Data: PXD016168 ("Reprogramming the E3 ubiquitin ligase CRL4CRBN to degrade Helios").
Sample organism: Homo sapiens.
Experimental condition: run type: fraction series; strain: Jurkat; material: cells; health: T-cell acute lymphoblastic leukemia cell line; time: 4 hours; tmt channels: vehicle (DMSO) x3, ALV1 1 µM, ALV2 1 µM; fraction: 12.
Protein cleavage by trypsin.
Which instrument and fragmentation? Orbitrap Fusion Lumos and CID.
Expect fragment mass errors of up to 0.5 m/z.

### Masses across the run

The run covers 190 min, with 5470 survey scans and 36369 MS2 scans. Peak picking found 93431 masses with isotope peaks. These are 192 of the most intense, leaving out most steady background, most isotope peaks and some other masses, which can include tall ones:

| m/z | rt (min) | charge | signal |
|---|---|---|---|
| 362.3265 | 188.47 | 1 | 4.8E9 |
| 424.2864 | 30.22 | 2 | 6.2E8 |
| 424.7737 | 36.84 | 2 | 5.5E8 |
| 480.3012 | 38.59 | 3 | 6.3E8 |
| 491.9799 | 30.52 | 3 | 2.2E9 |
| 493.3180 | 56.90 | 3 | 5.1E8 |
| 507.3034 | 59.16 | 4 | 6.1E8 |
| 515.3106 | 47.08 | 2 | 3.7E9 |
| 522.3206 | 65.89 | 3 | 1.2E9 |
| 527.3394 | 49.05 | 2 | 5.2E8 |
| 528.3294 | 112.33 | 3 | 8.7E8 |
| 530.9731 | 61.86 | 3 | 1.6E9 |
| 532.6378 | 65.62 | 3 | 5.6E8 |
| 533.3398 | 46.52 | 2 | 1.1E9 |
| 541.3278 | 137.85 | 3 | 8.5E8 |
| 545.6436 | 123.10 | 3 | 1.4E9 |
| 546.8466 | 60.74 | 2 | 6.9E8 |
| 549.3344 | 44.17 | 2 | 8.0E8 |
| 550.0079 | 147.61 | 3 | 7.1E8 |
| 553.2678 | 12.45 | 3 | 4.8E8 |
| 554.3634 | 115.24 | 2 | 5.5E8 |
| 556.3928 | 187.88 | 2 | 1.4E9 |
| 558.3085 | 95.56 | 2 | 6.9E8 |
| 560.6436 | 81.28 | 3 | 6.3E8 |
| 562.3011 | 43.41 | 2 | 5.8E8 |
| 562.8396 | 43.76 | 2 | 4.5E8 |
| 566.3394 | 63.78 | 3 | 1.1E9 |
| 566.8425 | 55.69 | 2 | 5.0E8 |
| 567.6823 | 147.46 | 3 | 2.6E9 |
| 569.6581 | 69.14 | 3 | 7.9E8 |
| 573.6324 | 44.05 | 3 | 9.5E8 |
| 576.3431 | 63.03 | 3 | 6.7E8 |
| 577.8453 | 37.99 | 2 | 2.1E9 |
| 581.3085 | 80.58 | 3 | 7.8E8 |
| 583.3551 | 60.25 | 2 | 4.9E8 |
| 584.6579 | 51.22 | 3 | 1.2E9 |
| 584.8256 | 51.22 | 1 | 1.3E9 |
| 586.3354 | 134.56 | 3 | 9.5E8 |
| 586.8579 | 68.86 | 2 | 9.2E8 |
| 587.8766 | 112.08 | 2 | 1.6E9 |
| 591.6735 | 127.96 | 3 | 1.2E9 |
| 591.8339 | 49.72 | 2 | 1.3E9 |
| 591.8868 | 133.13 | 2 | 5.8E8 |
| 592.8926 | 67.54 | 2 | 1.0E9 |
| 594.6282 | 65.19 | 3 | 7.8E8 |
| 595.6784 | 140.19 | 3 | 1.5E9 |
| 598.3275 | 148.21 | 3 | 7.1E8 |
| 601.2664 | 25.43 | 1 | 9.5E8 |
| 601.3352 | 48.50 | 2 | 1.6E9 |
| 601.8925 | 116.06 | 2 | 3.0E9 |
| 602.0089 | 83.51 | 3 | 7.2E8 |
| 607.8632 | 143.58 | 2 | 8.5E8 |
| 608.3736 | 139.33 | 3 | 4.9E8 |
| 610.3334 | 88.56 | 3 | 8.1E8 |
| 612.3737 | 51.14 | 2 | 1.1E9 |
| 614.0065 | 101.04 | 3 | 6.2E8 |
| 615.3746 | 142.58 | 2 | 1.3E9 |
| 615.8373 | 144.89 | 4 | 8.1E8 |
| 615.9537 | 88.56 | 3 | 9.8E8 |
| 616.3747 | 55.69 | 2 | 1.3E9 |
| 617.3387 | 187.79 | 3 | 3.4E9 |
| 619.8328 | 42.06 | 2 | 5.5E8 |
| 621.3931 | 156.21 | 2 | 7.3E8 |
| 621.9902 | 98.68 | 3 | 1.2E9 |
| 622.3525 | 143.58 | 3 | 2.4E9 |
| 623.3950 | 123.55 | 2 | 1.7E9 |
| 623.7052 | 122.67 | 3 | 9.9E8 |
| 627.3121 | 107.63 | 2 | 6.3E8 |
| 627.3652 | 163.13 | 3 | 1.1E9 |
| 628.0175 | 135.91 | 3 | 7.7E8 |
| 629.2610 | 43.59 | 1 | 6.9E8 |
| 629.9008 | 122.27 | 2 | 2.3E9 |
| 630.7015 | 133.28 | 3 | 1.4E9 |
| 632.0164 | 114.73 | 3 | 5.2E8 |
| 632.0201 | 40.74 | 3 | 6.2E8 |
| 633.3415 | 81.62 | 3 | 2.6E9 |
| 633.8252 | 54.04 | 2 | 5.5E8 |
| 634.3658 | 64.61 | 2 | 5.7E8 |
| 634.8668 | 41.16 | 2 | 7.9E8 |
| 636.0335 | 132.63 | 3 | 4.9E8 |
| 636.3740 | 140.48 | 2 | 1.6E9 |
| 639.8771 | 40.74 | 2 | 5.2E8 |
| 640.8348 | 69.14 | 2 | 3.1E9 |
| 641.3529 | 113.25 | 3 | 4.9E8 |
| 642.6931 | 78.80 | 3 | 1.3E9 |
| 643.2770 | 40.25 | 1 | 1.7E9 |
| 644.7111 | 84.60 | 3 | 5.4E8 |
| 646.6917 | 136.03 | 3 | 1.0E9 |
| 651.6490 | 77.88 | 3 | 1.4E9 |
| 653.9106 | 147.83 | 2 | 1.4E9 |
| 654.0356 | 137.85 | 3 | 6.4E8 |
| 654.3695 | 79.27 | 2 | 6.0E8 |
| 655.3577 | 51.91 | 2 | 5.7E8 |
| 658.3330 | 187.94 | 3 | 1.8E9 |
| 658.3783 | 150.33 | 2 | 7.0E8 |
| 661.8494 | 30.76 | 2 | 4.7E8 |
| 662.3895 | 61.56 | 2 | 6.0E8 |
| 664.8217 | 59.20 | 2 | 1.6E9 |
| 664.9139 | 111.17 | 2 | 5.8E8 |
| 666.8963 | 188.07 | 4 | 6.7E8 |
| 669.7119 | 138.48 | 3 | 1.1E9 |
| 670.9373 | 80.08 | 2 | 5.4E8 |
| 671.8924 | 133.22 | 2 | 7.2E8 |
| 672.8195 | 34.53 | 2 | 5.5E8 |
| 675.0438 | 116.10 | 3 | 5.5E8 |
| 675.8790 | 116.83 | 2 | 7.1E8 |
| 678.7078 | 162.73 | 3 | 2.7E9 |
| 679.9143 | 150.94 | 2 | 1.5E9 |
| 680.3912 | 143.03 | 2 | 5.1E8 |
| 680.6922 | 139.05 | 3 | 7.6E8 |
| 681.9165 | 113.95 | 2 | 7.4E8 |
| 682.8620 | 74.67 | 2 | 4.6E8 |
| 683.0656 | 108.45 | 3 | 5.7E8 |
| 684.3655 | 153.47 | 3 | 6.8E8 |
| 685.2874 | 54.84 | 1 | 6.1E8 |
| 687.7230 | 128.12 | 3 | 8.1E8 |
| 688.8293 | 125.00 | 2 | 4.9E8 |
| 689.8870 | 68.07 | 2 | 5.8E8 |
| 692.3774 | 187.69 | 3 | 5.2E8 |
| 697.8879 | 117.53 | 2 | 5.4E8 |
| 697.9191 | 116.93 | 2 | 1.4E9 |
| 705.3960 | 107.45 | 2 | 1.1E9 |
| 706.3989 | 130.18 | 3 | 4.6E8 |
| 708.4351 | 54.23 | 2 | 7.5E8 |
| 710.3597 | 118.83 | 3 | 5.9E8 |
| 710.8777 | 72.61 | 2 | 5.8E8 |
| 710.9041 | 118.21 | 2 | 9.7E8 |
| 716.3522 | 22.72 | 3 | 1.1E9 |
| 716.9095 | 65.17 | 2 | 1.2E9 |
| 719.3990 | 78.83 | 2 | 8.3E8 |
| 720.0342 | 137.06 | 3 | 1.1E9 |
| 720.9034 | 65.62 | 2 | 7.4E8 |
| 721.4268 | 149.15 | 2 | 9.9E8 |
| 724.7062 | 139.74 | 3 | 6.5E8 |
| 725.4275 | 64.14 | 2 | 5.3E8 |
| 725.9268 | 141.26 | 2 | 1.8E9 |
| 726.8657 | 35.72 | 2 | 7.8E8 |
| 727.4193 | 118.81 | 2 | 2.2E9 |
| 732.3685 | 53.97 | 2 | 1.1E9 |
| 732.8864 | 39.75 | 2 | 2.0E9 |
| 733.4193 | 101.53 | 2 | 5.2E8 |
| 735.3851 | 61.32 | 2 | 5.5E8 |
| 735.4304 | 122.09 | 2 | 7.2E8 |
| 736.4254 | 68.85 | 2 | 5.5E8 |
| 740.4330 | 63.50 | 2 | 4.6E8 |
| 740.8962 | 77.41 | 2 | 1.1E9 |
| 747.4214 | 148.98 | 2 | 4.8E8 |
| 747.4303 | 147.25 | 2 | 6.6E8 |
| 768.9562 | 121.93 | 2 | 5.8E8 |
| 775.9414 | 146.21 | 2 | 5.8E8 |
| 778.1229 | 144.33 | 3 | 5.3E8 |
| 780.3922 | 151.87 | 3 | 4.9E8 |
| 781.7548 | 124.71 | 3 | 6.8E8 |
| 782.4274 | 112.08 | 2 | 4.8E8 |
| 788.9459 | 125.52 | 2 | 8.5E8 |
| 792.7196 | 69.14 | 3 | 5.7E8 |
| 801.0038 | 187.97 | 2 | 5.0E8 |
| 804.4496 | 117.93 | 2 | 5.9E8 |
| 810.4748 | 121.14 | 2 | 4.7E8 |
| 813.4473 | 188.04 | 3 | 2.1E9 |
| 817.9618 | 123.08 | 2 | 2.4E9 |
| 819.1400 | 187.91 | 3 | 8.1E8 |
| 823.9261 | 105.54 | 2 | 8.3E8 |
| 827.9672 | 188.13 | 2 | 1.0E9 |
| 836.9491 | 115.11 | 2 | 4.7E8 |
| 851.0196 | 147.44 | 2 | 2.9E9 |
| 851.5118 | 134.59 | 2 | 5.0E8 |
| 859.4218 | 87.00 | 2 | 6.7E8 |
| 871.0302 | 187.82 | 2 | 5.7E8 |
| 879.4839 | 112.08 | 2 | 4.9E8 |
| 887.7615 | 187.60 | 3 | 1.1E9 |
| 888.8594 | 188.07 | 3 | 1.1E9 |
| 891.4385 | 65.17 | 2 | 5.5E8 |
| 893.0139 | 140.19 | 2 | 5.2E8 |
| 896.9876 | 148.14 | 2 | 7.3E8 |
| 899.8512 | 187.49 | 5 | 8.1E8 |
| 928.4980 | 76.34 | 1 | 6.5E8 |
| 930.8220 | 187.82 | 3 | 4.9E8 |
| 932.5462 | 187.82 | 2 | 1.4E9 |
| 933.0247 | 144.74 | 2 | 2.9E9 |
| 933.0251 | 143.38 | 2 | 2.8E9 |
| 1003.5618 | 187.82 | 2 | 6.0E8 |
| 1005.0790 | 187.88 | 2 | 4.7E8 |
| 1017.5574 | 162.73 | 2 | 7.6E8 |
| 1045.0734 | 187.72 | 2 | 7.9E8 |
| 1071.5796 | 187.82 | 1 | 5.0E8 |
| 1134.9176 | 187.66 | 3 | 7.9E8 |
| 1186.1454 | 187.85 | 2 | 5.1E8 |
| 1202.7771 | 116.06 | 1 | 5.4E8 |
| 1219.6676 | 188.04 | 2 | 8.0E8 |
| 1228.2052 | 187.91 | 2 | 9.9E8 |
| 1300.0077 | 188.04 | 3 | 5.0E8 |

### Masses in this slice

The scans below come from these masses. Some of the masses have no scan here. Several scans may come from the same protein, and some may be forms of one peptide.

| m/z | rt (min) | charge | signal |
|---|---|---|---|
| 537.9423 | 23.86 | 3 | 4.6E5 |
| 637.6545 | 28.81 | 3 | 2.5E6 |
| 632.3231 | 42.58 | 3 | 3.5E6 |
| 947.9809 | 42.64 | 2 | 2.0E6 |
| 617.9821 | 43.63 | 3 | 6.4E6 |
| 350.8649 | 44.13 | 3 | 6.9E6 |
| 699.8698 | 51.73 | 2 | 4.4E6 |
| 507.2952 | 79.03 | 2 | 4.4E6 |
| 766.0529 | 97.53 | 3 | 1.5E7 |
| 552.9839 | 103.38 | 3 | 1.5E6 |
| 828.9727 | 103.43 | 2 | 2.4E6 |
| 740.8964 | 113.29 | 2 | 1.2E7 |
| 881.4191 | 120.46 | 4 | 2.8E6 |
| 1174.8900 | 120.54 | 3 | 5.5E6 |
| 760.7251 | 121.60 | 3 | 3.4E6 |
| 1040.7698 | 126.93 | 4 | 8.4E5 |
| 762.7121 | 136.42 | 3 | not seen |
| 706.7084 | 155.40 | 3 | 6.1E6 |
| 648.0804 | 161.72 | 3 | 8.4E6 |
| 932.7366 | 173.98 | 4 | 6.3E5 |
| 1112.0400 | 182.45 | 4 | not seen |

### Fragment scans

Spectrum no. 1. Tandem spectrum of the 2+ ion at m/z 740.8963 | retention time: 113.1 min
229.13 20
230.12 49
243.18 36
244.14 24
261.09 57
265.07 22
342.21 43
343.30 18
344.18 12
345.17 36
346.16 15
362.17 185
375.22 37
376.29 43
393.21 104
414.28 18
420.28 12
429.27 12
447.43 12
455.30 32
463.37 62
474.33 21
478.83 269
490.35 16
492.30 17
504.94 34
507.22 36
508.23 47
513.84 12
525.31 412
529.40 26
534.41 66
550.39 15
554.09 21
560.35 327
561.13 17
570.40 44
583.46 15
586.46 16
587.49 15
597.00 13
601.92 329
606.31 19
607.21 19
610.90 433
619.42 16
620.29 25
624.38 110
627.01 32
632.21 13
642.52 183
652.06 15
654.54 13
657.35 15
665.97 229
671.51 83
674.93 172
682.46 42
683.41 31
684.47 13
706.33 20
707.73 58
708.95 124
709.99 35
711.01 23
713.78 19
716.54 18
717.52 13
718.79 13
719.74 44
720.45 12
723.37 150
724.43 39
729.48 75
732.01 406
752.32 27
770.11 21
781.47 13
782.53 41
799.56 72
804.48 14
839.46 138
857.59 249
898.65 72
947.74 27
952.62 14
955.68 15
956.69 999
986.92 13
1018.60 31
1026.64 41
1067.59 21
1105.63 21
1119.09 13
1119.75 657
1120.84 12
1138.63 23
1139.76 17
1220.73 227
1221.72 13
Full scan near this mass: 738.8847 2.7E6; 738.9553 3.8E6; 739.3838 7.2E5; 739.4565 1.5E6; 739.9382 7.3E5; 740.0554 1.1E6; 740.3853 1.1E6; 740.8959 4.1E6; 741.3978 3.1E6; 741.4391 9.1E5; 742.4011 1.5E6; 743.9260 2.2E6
Putative peptide: (+229.16)-IADISQVYTQN (confidence 0.99)
Source protein: Proteasome subunit alpha type-6 (PSMA6, P60900)
Labelled peaks:
261.09	y2
362.17	y3
525.31	y4
624.38	y5
839.46	y7
1067.59	y9
1138.63	y10
529.40	b3
642.52	b4
729.48	b5
857.59	b6
956.69	b7
1119.75	b8
1220.73	b9
243.18	y2-H2O
345.17	y3-NH3
507.22	y4-H2O
508.23	y4-NH3
732.01	precursor-H2O++
1120.84	b8 iso1
1139.76	y10 iso1
1221.72	b9 iso1

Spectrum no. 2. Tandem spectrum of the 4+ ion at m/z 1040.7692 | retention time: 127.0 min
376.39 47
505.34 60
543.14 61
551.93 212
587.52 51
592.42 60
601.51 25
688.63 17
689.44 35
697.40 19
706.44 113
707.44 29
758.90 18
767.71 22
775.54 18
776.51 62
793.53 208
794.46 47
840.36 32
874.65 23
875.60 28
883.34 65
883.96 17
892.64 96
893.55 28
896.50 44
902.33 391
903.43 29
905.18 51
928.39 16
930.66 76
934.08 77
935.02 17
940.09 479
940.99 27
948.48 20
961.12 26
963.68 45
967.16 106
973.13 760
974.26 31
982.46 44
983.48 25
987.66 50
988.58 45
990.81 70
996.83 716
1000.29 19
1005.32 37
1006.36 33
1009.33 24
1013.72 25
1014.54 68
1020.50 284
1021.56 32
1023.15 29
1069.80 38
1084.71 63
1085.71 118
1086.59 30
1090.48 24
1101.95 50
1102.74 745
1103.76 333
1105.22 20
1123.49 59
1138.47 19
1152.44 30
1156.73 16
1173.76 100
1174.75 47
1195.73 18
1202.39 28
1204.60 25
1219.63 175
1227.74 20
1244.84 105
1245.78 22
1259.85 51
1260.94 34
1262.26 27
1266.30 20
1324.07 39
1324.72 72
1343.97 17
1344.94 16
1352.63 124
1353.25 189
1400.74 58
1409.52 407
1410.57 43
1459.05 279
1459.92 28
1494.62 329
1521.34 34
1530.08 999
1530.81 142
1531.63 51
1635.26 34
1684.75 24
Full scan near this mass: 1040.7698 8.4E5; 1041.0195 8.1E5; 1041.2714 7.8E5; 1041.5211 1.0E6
Putative peptide: (+229.16)-SSDTSSTSPLNSSASQEELHQDEGLVAAPIVSNSEK(+229.16) (confidence 0.99)
Source protein: Zinc finger protein 318 (ZNF318, Q5VUA4)
Labelled peaks:
505.34	y2
592.42	y3
706.44	y4
793.53	y5
892.64	y6
1102.74	y8
551.93	y8++
1173.76	y9
587.52	y9++
1244.84	y10
982.46	b8
1202.39	b21++
1259.85	b22++
1352.63	b24++
1409.52	b25++
1459.05	b26++
1494.62	b27++
1530.08	b28++
874.65	y6-H2O
875.60	y6-NH3
987.66	y7-H2O
1084.71	y8-H2O
1085.71	y8-NH3
893.55	y6 iso1
983.48	b8 iso1
1086.59	y8-NH3 iso1
1103.76	y8 iso1
1245.78	y10 iso1

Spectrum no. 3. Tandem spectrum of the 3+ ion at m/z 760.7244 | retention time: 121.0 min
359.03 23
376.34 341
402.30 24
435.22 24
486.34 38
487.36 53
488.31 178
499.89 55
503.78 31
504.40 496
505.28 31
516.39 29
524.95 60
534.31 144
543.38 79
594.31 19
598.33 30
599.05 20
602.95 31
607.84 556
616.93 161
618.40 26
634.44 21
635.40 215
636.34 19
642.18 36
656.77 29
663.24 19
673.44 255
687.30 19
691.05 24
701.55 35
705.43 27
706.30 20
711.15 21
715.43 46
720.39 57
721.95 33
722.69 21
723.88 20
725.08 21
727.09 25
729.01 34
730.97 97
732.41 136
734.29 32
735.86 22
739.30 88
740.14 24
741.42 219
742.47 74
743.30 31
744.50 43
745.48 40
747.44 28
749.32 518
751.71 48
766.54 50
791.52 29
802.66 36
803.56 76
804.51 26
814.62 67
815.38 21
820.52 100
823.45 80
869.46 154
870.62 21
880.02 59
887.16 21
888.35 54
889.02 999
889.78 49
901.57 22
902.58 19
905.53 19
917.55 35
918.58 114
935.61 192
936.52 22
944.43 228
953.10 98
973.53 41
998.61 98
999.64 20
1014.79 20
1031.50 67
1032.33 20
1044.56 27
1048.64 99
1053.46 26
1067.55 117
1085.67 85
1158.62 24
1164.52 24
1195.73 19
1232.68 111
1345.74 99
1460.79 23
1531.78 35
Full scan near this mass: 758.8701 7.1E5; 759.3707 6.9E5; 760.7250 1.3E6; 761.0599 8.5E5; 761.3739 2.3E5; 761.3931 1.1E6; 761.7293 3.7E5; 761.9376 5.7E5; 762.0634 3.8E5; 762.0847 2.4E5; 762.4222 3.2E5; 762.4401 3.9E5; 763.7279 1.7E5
Putative peptide: (+229.16)-EEPGVQESFLDANMQK(+229.16) (confidence 0.99)
Source protein: Histone acetyltransferase KAT6A (KAT6A, Q92794)
Labelled peaks:
376.34	y1
504.40	y2
635.40	y3
749.32	y4
820.52	y5
935.61	y6
1048.64	y7
1195.73	y8
598.33	y8++
488.31	b2
741.42	b5
869.46	b6
998.61	b7
1085.67	b8
543.38	b8++
1232.68	b9
616.93	b9++
1345.74	b10
673.44	b10++
1460.79	b11
730.97	b11++
1531.78	b12
766.54	b12++
823.45	b13++
889.02	b14++
486.34	y2-H2O
487.36	y2-NH3
618.40	y3-NH3
732.41	y4-NH3
917.55	y6-H2O
918.58	y6-NH3
1067.55	b8-H2O
534.31	b8-H2O++
607.84	b9-H2O++
505.28	y2 iso1
636.34	y3 iso1
742.47	b5 iso1
870.62	b6 iso1
936.52	y6 iso1
999.64	b7 iso1

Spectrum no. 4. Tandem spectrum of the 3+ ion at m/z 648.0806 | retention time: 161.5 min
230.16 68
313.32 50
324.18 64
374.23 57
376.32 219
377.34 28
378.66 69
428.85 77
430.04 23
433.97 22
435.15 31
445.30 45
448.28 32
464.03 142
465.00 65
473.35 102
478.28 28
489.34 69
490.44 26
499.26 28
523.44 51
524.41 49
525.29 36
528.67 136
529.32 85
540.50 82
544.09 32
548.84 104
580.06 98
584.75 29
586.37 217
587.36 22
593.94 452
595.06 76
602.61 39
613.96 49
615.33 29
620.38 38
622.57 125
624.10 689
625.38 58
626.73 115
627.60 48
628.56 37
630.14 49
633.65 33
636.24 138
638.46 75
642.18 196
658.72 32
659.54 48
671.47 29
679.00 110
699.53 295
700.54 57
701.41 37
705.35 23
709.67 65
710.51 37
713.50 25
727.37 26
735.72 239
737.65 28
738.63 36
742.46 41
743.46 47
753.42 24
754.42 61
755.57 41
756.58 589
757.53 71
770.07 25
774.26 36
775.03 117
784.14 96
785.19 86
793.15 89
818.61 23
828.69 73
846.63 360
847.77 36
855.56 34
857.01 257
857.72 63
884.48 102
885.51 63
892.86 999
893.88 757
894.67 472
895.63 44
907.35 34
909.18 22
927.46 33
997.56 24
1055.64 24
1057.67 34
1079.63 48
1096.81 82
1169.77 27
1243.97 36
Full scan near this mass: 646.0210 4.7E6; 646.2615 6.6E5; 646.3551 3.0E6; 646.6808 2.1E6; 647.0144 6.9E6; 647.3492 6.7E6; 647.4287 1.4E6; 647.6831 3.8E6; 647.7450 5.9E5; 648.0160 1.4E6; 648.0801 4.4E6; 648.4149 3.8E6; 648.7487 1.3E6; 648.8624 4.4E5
Putative peptide: (+229.16)-GSVLLFPSRPGLLK(+229.16) (confidence 0.99)
Source protein: tRNA (34-2'-O)-methyltransferase regulator WDR6 (WDR6, Q9NNW5)
Labelled peaks:
376.32	y1
489.34	y2
659.54	y4
756.58	y5
1096.81	y8
548.84	y8++
622.57	y9++
679.00	y10++
735.72	y11++
374.23	b2
473.35	b3
586.37	b4
699.53	b5
846.63	b6
593.94	b9++
784.14	b13++
775.03	b13-H2O++
377.34	y1 iso1
490.44	y2 iso1
587.36	b4 iso1
700.54	b5 iso1
757.53	y5 iso1
847.77	b6 iso1

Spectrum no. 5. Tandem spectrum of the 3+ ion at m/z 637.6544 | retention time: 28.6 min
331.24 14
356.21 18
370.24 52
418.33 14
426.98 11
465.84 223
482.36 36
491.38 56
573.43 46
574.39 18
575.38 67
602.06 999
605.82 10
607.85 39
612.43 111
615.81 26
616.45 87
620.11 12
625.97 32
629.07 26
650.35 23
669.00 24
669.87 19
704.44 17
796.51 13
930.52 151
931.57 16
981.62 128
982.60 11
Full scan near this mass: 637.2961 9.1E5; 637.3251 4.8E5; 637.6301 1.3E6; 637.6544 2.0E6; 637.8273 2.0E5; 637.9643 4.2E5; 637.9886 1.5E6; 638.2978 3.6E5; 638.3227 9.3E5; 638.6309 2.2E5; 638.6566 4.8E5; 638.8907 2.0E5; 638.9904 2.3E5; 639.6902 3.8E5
Putative peptide: (+229.16)-TPPSPSGQPEEPGM(+15.99)VR (confidence 0.90)
Source protein: SH3KBP1-binding protein 1 (SHKBP1, Q8TBC3)
Labelled peaks:
575.38	y5
704.44	y6
930.52	y8
465.84	y8++
602.06	y11++
650.35	y12++
612.43	b4
796.51	b6
981.62	b8
491.38	b8++
669.00	b11++
482.36	b8-H2O++
931.57	y8 iso1
982.60	b8 iso1

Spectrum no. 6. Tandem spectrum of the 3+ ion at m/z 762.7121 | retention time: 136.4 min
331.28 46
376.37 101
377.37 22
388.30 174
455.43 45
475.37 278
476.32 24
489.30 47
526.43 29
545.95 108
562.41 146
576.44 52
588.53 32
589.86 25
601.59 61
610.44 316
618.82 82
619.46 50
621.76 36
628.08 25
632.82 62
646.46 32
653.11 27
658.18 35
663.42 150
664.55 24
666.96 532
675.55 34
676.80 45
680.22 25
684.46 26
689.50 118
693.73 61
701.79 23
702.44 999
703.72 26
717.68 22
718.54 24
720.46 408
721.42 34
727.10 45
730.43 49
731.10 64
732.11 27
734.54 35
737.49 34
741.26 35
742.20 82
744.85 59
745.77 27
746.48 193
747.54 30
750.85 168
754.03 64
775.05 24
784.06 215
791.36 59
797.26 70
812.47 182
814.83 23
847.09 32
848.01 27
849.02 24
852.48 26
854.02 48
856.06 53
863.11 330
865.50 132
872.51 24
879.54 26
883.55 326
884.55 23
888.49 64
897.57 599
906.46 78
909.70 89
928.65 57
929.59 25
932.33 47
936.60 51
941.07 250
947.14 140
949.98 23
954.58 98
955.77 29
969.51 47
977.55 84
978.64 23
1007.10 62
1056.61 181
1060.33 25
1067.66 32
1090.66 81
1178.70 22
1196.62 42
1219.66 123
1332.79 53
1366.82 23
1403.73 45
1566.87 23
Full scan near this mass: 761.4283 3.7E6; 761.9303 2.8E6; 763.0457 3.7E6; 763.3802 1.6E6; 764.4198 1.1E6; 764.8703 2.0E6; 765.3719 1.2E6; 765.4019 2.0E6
Putative peptide: (+229.16)-TSDSGNWIEIAYGTSSGGVR (confidence 0.99)
Source protein: SH3KBP1-binding protein 1 (SHKBP1, Q8TBC3)
Labelled peaks:
388.30	y4
475.37	y5
562.41	y6
663.42	y7
720.46	y8
883.55	y9
954.58	y10
1067.66	y11
1196.62	y12
977.55	b7
1090.66	b8
545.95	b8++
1219.66	b9
610.44	b9++
1332.79	b10
666.96	b10++
1403.73	b11
702.44	b11++
1566.87	b12
784.06	b12++
812.47	b13++
863.11	b14++
1007.10	b18++
1056.61	b19++
865.50	y9-H2O
1178.70	y12-H2O
897.57	b15-H2O++
941.07	b16-H2O++
476.32	y5 iso1
664.55	y7 iso1
721.42	y8 iso1
884.55	y9 iso1
955.77	y10 iso1

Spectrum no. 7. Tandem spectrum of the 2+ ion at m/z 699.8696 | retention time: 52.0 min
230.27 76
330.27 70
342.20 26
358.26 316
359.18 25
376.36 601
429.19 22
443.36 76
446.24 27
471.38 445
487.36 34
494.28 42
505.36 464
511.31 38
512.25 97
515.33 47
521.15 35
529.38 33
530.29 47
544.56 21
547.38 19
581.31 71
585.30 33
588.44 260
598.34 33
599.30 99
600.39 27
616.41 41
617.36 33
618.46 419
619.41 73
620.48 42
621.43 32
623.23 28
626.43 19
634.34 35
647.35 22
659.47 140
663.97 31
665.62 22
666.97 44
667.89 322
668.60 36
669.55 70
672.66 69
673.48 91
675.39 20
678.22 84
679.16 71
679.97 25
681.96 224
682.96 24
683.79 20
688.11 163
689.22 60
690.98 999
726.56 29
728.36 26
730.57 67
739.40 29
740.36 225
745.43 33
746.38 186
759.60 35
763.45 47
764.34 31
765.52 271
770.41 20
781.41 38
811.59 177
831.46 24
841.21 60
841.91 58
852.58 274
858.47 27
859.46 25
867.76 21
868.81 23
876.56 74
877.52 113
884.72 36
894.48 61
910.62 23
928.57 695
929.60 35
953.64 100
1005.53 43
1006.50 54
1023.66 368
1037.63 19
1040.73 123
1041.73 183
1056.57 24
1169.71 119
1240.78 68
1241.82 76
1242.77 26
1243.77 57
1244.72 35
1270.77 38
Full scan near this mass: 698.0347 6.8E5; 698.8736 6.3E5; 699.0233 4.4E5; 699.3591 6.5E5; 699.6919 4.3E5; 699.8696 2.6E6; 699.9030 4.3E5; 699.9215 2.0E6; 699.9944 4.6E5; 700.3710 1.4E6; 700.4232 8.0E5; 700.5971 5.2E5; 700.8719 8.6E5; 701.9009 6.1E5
Putative peptide: QTESTSFLEK(+229.16) (confidence 0.99)
Source protein: Proteasome subunit alpha type-6 (PSMA6, P60900)
Labelled peaks:
376.36	y1
505.36	y2
618.46	y3
765.52	y4
852.58	y5
953.64	y6
1040.73	y7
1169.71	y8
1270.77	y9
230.27	b2
446.24	b4
547.38	b5
634.34	b6
781.41	b7
894.48	b8
358.26	y1-H2O
487.36	y2-H2O
342.20	b3-NH3
429.19	b4-NH3
529.38	b5-H2O
530.29	b5-NH3
616.41	b6-H2O
763.45	b7-H2O
876.56	b8-H2O
877.52	b8-NH3
1005.53	b9-H2O
1006.50	b9-NH3
1023.66	b9 or y7-NH3
690.98	precursor-H2O++
619.41	y3 iso1

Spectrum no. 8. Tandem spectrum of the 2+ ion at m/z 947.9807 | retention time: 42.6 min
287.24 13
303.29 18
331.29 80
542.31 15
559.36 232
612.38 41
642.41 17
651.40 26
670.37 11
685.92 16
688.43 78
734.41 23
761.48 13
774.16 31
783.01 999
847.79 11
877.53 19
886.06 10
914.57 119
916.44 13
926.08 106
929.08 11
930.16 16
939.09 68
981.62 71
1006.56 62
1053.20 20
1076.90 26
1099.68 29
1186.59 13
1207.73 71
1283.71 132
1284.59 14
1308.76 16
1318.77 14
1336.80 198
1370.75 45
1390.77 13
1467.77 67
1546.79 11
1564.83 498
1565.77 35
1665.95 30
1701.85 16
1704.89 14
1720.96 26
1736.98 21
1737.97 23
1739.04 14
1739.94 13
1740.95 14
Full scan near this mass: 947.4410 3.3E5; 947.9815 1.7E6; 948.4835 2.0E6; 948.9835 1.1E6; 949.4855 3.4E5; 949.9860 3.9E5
Relative to scan 5, the neutral mass is about 15.99 Da lighter. Shared peaks include that scan's b4 and b8. Moved by the same mass: scan 5's y5 to 559.36, y6 to 688.43, y8 to 914.57.
Putative peptide: (+229.16)-TPPSPSGQPEEPGMVR (confidence 0.99)
Source protein: SH3KBP1-binding protein 1 (SHKBP1, Q8TBC3)
Labelled peaks:
559.36	y5
688.43	y6
914.57	y8
1099.68	y10
1283.71	y12
1370.75	y13
1467.77	y14
734.41	y14++
1564.83	y15
783.01	y15++
331.29	b1
612.38	b4
981.62	b8
1207.73	b10
1336.80	b11
1720.96	b15
1546.79	y15-H2O
774.16	y15-H2O++
1318.77	b11-H2O
303.29	a1
939.09	precursor-H2O++
1284.59	y12 iso1
1565.77	y15 iso1

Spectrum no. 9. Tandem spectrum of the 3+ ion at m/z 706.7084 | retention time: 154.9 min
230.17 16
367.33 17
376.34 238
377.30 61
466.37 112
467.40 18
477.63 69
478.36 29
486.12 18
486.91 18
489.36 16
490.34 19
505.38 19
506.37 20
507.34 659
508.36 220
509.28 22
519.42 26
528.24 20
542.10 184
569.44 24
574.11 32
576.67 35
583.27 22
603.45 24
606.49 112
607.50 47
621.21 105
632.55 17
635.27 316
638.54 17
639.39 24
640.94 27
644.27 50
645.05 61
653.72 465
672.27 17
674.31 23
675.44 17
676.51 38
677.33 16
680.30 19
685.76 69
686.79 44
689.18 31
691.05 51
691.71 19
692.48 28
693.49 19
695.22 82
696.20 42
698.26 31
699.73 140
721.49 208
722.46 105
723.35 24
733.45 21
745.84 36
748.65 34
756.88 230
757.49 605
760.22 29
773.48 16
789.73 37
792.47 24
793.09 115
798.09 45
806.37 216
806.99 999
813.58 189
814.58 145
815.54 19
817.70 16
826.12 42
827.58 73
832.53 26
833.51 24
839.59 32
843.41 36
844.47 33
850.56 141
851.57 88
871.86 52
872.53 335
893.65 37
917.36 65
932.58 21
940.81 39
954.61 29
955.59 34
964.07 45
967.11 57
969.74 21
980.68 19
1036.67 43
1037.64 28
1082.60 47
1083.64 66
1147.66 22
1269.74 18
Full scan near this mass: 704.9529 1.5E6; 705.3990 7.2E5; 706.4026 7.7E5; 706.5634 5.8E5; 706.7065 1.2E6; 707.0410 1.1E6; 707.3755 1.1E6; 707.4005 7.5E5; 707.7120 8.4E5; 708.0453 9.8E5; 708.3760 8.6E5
Putative peptide: (+229.16)-HVPLYDQWEDVMK(+229.16) (confidence 0.99)
Source protein: Lethal(3)malignant brain tumor-like protein 2 (L3MBTL2, Q969R5)
Labelled peaks:
376.34	y1
507.34	y2
606.49	y3
721.49	y4
850.56	y5
1036.67	y6
367.33	b1
466.37	b2
676.51	b4
839.59	b5
954.61	b6
1082.60	b7
542.10	b7++
635.27	b8++
699.73	b9++
756.88	b10++
806.37	b11++
832.53	y5-H2O
1147.66	y7-NH3
377.30	y1 iso1
467.40	b2 iso1
508.36	y2 iso1
607.50	y3 iso1
677.33	b4 iso1
722.46	y4 iso1
851.57	y5 iso1
1037.64	y6 iso1

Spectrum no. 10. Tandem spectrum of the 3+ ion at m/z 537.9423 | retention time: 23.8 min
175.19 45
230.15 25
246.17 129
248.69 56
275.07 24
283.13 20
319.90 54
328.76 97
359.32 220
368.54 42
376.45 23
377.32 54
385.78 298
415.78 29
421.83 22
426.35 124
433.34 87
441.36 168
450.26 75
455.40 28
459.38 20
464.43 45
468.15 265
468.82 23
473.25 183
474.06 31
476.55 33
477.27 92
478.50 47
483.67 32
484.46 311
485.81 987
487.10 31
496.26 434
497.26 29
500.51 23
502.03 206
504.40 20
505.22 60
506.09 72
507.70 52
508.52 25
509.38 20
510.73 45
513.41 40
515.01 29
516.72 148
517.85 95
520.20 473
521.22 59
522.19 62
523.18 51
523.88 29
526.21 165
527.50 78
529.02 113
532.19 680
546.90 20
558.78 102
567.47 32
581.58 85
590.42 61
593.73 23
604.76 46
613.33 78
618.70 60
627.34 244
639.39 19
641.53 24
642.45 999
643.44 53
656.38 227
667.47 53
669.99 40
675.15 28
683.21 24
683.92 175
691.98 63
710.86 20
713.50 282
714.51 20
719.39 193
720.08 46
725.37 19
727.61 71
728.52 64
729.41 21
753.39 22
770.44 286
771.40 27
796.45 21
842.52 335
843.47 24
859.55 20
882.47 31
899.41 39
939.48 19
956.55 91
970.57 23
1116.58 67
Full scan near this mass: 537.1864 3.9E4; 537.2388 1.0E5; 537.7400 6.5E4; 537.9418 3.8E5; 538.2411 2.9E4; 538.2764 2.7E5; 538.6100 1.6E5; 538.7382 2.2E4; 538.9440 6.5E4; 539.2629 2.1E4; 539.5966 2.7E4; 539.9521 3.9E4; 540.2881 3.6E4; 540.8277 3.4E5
Putative peptide: (+229.16)-PVTDAENC(+57.02)HLAR (confidence 0.99)
Source protein: Serotransferrin (TF, Q29443, Bos taurus), a common contaminant
Labelled peaks:
175.19	y1
246.17	y2
359.32	y3
496.26	y4
656.38	y5
328.76	y5++
770.44	y6
385.78	y6++
899.41	y7
450.26	y7++
970.57	y8
485.81	y8++
426.35	b2
527.50	b3
642.45	b4
713.50	b5
842.52	b6
421.83	b6++
956.55	b7
1116.58	b8
558.78	b8++
627.34	b9++
683.92	b10++
719.39	b11++
441.36	y7-H2O++
532.19	precursor-H2O+++
497.26	y4 iso1
714.51	b5 iso1
771.40	y6 iso1
843.47	b6 iso1

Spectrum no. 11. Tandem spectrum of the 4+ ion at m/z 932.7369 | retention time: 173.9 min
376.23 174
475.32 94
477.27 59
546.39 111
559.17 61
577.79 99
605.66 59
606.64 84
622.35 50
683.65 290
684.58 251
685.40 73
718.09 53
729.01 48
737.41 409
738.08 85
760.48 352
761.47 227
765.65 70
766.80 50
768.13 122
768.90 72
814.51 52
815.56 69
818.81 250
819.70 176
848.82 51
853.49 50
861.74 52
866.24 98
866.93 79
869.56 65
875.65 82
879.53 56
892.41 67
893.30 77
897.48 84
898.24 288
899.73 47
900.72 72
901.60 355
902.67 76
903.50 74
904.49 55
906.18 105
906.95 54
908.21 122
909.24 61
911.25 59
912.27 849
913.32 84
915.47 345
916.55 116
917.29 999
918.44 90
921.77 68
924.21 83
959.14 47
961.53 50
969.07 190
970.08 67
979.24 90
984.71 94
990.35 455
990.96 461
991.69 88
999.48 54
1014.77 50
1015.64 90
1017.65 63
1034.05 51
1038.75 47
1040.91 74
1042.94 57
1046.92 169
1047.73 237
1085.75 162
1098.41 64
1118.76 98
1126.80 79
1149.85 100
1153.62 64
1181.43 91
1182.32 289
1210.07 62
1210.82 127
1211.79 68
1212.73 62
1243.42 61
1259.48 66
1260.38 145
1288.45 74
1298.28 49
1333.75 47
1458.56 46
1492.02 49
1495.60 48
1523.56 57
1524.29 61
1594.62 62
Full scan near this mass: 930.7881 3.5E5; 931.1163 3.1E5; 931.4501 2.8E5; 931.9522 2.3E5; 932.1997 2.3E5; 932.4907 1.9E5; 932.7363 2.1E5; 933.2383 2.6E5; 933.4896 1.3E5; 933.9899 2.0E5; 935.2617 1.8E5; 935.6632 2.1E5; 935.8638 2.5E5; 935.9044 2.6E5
Putative peptide: (+229.16)-SQAEDVRVEGSFPVTM(+15.99)LPGDGVGPELMHAVK(+229.16) with an M+1 precursor (confidence 0.95)
Source protein: Isocitrate dehydrogenase [NAD] subunit beta, mitochondrial (IDH3B, O43837)
Labelled peaks:
376.23	y1
475.32	y2
546.39	y3
683.65	y4
814.51	y5
1153.62	y8
1210.82	y9
818.81	y14++
760.48	b5
1015.64	b7
768.13	b12++
1046.92	b17++
1181.43	b20++
1259.48	b22++
1038.75	y7-H2O
990.35	b16++ or y26+++
1211.79	y9 iso1

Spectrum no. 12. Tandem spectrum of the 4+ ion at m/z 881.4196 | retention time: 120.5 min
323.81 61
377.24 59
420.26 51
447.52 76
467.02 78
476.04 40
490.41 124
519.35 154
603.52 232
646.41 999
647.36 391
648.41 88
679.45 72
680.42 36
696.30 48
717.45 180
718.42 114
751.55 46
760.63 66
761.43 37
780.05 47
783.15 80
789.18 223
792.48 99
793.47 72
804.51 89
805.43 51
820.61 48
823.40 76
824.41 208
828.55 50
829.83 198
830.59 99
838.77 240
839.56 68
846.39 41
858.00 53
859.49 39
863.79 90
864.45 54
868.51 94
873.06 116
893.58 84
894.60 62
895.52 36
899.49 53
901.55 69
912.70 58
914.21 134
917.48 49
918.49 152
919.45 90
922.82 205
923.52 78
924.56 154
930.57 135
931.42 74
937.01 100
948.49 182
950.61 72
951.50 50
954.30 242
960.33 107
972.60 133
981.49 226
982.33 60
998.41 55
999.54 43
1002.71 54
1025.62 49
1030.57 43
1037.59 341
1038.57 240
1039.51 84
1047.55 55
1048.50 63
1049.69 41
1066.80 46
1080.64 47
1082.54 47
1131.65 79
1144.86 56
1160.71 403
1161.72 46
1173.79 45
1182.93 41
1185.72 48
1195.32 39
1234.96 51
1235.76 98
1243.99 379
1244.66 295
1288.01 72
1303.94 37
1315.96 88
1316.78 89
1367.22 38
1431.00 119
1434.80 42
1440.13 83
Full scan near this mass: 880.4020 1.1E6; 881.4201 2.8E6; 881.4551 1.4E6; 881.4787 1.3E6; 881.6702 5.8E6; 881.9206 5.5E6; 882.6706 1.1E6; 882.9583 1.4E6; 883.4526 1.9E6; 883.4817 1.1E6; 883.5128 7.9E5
Putative peptide: (+229.16)-SAMC(+57.02)LTGSPQEQGVSVVSEEGLENSAPESASR (confidence 0.99)
Source protein: Zinc finger protein 318 (ZNF318, Q5VUA4)
Labelled peaks:
420.26	y4
646.41	y6
717.45	y7
804.51	y8
918.49	y9
1047.55	y10
1160.71	y11
924.56	y18++
1002.71	y20++
1066.80	y21++
1195.32	y23++
1243.99	y24++
1315.96	y26++
519.35	b3
679.45	b4
792.48	b5
893.58	b6
950.61	b7
1037.59	b8
1244.66	b10-H2O
647.36	y6 iso1
680.42	b4 iso1
805.43	y8 iso1
919.45	y9 iso1
951.50	b7 iso1
1038.57	b8 iso1
1161.72	y11 iso1

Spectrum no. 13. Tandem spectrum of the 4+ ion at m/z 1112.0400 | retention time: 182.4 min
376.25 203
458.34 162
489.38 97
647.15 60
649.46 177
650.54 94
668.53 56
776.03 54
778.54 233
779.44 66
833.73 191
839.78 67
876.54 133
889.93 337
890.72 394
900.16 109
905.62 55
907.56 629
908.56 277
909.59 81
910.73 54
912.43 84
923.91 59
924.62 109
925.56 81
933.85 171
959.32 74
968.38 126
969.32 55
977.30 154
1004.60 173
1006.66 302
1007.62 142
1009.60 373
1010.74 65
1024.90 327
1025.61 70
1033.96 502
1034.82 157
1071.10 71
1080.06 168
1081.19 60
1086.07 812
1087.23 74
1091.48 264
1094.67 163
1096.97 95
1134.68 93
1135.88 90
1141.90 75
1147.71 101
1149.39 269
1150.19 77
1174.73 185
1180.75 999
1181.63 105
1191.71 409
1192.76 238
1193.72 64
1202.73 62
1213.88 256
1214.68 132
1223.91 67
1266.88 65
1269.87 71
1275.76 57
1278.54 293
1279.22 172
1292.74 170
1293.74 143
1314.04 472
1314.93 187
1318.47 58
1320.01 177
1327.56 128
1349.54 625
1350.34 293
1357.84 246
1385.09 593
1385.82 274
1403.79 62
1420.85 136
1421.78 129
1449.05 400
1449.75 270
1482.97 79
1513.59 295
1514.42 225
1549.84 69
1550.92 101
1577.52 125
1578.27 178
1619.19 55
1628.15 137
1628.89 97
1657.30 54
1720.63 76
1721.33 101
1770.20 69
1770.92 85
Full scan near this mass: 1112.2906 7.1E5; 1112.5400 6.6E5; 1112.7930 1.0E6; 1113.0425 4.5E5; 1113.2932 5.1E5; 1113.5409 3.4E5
Putative peptide: (+229.16)-LDPQLQLHC(+57.02)SDEISSLC(+57.02)AEEAAAQEQTGQVEEC(+57.02)LK(+229.16) (confidence 0.99)
Source protein: Golgi apparatus protein 1 (GLG1, Q92896)
Labelled peaks:
376.25	y1
489.38	y2
649.46	y3
778.54	y4
907.56	y5
1006.66	y6
1134.68	y7
1191.71	y8
1292.74	y9
647.15	y9++
1420.85	y10
1549.84	y11
839.78	y12++
458.34	b2
924.62	b6
833.73	b12++
889.93	b13++
933.85	b14++
977.30	b15++
1033.96	b16++
1149.39	b18++
1213.88	b19++
1278.54	b20++
1314.04	b21++
1349.54	b22++
1385.09	b23++
1449.05	b24++
1513.59	b25++
1577.52	b26++
1628.15	b27++
1720.63	b29++
1770.20	b30++
1275.76	y9-NH3
650.54	y3 iso1
908.56	y5 iso1
925.56	b6 iso1
1007.62	y6 iso1
1192.76	y8 iso1
1293.74	y9 iso1

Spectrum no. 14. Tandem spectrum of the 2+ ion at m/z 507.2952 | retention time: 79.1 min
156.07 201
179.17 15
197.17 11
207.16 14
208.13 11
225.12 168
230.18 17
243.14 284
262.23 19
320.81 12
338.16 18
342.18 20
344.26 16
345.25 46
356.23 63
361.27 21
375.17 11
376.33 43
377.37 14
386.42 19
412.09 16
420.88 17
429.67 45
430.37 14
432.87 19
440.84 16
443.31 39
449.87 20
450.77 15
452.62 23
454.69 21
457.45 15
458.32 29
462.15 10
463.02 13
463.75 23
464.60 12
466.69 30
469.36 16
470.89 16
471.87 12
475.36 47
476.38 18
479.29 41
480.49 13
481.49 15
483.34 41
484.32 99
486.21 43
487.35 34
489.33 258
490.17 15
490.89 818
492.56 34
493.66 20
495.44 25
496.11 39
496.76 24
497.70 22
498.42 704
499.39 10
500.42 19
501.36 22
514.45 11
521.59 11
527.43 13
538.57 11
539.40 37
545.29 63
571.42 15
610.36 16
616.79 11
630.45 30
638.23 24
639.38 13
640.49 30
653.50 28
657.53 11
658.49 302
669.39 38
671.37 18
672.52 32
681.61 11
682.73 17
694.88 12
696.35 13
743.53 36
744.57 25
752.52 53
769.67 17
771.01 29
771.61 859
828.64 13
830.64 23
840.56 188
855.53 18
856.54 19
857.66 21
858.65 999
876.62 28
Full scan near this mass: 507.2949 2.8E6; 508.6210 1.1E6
Putative peptide: unassigned

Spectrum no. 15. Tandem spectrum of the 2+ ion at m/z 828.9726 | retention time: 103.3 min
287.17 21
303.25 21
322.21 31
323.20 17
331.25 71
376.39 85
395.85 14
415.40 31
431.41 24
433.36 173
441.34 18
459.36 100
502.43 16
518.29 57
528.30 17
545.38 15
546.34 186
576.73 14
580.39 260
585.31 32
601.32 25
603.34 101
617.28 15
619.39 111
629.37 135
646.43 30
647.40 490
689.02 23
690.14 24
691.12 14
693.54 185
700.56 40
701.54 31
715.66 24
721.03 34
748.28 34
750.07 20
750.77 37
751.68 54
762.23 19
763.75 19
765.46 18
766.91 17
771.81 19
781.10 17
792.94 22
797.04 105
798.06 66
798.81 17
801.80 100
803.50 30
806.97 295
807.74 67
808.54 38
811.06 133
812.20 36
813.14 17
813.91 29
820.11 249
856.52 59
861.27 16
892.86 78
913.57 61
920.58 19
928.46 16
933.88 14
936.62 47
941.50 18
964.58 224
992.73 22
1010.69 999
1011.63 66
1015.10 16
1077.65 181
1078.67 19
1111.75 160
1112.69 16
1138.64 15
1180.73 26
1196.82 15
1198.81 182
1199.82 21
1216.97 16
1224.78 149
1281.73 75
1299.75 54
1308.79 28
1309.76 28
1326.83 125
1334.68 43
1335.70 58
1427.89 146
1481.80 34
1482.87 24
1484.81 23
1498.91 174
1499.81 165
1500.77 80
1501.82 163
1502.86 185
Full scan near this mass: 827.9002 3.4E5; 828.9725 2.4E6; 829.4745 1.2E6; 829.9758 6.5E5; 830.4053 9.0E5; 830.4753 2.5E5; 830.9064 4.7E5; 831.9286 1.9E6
Putative peptide: (+229.16)-TQSTPGYIFGK(+229.16) (confidence 0.99)
Source protein: Arachidonate 5-lipoxygenase-activating protein (ALOX5AP, P20292)
Labelled peaks:
376.39	y1
433.36	y2
580.39	y3
693.54	y4
856.52	y5
913.57	y6
1010.69	y7
1111.75	y8
1198.81	y9
1326.83	y10
331.25	b1
459.36	b2
546.34	b3
647.40	b4
964.58	b7
1077.65	b8
1224.78	b9
1281.73	b10
415.40	y2-H2O
992.73	y7-H2O
1180.73	y9-H2O
1308.79	y10-H2O
629.37	b4-H2O
303.25	a1
431.41	a2
619.39	a4
936.62	a7
820.11	precursor-H2O++
1011.63	y7 iso1
1078.67	b8 iso1
1112.69	y8 iso1
1199.82	y9 iso1

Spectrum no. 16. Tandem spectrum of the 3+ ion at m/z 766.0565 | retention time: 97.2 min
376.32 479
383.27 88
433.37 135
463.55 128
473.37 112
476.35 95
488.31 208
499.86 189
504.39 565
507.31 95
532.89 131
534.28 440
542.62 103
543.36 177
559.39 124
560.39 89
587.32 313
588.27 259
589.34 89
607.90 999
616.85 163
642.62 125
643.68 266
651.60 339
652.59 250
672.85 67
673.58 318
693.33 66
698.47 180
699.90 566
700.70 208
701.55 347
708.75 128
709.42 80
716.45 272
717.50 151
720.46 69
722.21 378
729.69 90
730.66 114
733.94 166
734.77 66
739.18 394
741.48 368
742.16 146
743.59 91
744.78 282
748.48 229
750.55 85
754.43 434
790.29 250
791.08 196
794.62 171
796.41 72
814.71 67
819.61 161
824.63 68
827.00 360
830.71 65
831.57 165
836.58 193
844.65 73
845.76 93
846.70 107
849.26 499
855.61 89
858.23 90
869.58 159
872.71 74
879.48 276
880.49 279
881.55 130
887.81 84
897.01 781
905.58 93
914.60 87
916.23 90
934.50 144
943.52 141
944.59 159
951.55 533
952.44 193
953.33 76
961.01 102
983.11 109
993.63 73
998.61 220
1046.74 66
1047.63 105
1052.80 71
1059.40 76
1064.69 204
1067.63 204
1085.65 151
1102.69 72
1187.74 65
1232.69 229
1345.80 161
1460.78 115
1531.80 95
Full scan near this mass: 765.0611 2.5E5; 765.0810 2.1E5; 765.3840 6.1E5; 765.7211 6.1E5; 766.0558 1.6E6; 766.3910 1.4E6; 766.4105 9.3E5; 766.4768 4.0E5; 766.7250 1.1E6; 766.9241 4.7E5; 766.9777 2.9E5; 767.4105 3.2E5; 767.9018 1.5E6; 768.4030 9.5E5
Relative to scan 3, the neutral mass is about 16.00 Da heavier. Shared peaks include scan 3's b9, b9++, b10, b10++, b11, b12, y1 and y2. Moved by the same mass, divided by the ion's charge: scan 3's b14++ to 897.01, y3 to 651.60, y5 to 836.58, y6 to 951.55, y7 to 1064.69.
Putative peptide: (+229.16)-EEPGVQESFLDANM(+15.99)QK(+229.16) (confidence 0.99)
Source protein: Histone acetyltransferase KAT6A (KAT6A, Q92794)
Labelled peaks:
376.32	y1
504.39	y2
651.60	y3
383.27	y4++
836.58	y5
951.55	y6
476.35	y6++
1064.69	y7
532.89	y7++
488.31	b2
741.48	b5
869.58	b6
998.61	b7
1085.65	b8
543.36	b8++
1232.69	b9
616.85	b9++
1345.80	b10
673.58	b10++
1460.78	b11
1531.80	b12
897.01	b14++
748.48	y4-NH3
934.50	y6-NH3
1046.74	y7-H2O
1047.63	y7-NH3
534.28	b8-H2O++
607.90	b9-H2O++
722.21	b11-H2O++
952.44	y6 iso1

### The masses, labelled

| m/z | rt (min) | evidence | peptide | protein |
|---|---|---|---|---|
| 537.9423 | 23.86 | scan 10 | (+229.16)-PVTDAENC(+57.02)HLAR | TF of Bos taurus, a contaminant |
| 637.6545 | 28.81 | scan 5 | (+229.16)-TPPSPSGQPEEPGM(+15.99)VR | SHKBP1 |
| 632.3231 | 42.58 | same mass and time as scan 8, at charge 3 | (+229.16)-TPPSPSGQPEEPGMVR | SHKBP1 |
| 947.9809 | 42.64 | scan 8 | (+229.16)-TPPSPSGQPEEPGMVR | SHKBP1 |
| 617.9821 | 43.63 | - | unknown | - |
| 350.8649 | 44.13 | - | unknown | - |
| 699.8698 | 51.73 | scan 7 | QTESTSFLEK(+229.16) | PSMA6 |
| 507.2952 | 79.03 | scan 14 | unknown | - |
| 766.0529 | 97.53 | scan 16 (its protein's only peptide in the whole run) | (+229.16)-EEPGVQESFLDANM(+15.99)QK(+229.16) | KAT6A (rests on one peptide) |
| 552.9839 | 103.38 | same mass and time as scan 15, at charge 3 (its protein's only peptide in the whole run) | (+229.16)-TQSTPGYIFGK(+229.16) | ALOX5AP (rests on one peptide) |
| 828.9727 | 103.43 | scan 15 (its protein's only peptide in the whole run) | (+229.16)-TQSTPGYIFGK(+229.16) | ALOX5AP (rests on one peptide) |
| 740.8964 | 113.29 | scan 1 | (+229.16)-IADISQVYTQN | PSMA6 |
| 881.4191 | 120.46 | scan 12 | (+229.16)-SAMC(+57.02)LTGSPQEQGVSVVSEEGLENSAPESASR | ZNF318 |
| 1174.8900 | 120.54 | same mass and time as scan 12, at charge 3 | (+229.16)-SAMC(+57.02)LTGSPQEQGVSVVSEEGLENSAPESASR | ZNF318 |
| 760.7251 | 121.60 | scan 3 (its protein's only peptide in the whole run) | (+229.16)-EEPGVQESFLDANMQK(+229.16) | KAT6A (rests on one peptide) |
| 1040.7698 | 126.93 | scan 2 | (+229.16)-SSDTSSTSPLNSSASQEELHQDEGLVAAPIVSNSEK(+229.16) | ZNF318 |
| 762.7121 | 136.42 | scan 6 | (+229.16)-TSDSGNWIEIAYGTSSGGVR | SHKBP1 |
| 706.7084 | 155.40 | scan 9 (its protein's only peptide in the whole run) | (+229.16)-HVPLYDQWEDVMK(+229.16) | L3MBTL2 (rests on one peptide) |
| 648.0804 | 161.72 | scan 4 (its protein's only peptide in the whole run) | (+229.16)-GSVLLFPSRPGLLK(+229.16) | WDR6 (rests on one peptide) |
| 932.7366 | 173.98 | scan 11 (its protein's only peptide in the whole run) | (+229.16)-SQAEDVRVEGSFPVTM(+15.99)LPGDGVGPELMHAVK(+229.16) with an M+1 precursor | IDH3B (rests on one peptide) |
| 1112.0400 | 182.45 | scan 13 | (+229.16)-LDPQLQLHC(+57.02)SDEISSLC(+57.02)AEEAAAQEQTGQVEEC(+57.02)LK(+229.16) | GLG1 |

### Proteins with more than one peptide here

- Scans 1 and 7: 2 peptides of Proteasome subunit alpha type-6 (PSMA6, P60900). These scans cover residues 118-128 and 172-181 of its 246 residues.
- Scans 2 and 12: 2 peptides of Zinc finger protein 318 (ZNF318, Q5VUA4). These scans cover residues 1609-1644 and 1900-1931 of its 2279 residues.
- Scans 5, 6 and 8: 2 peptides of SH3KBP1-binding protein 1 (SHKBP1, Q8TBC3). These scans cover residues 182-197 and 388-407 of its 707 residues.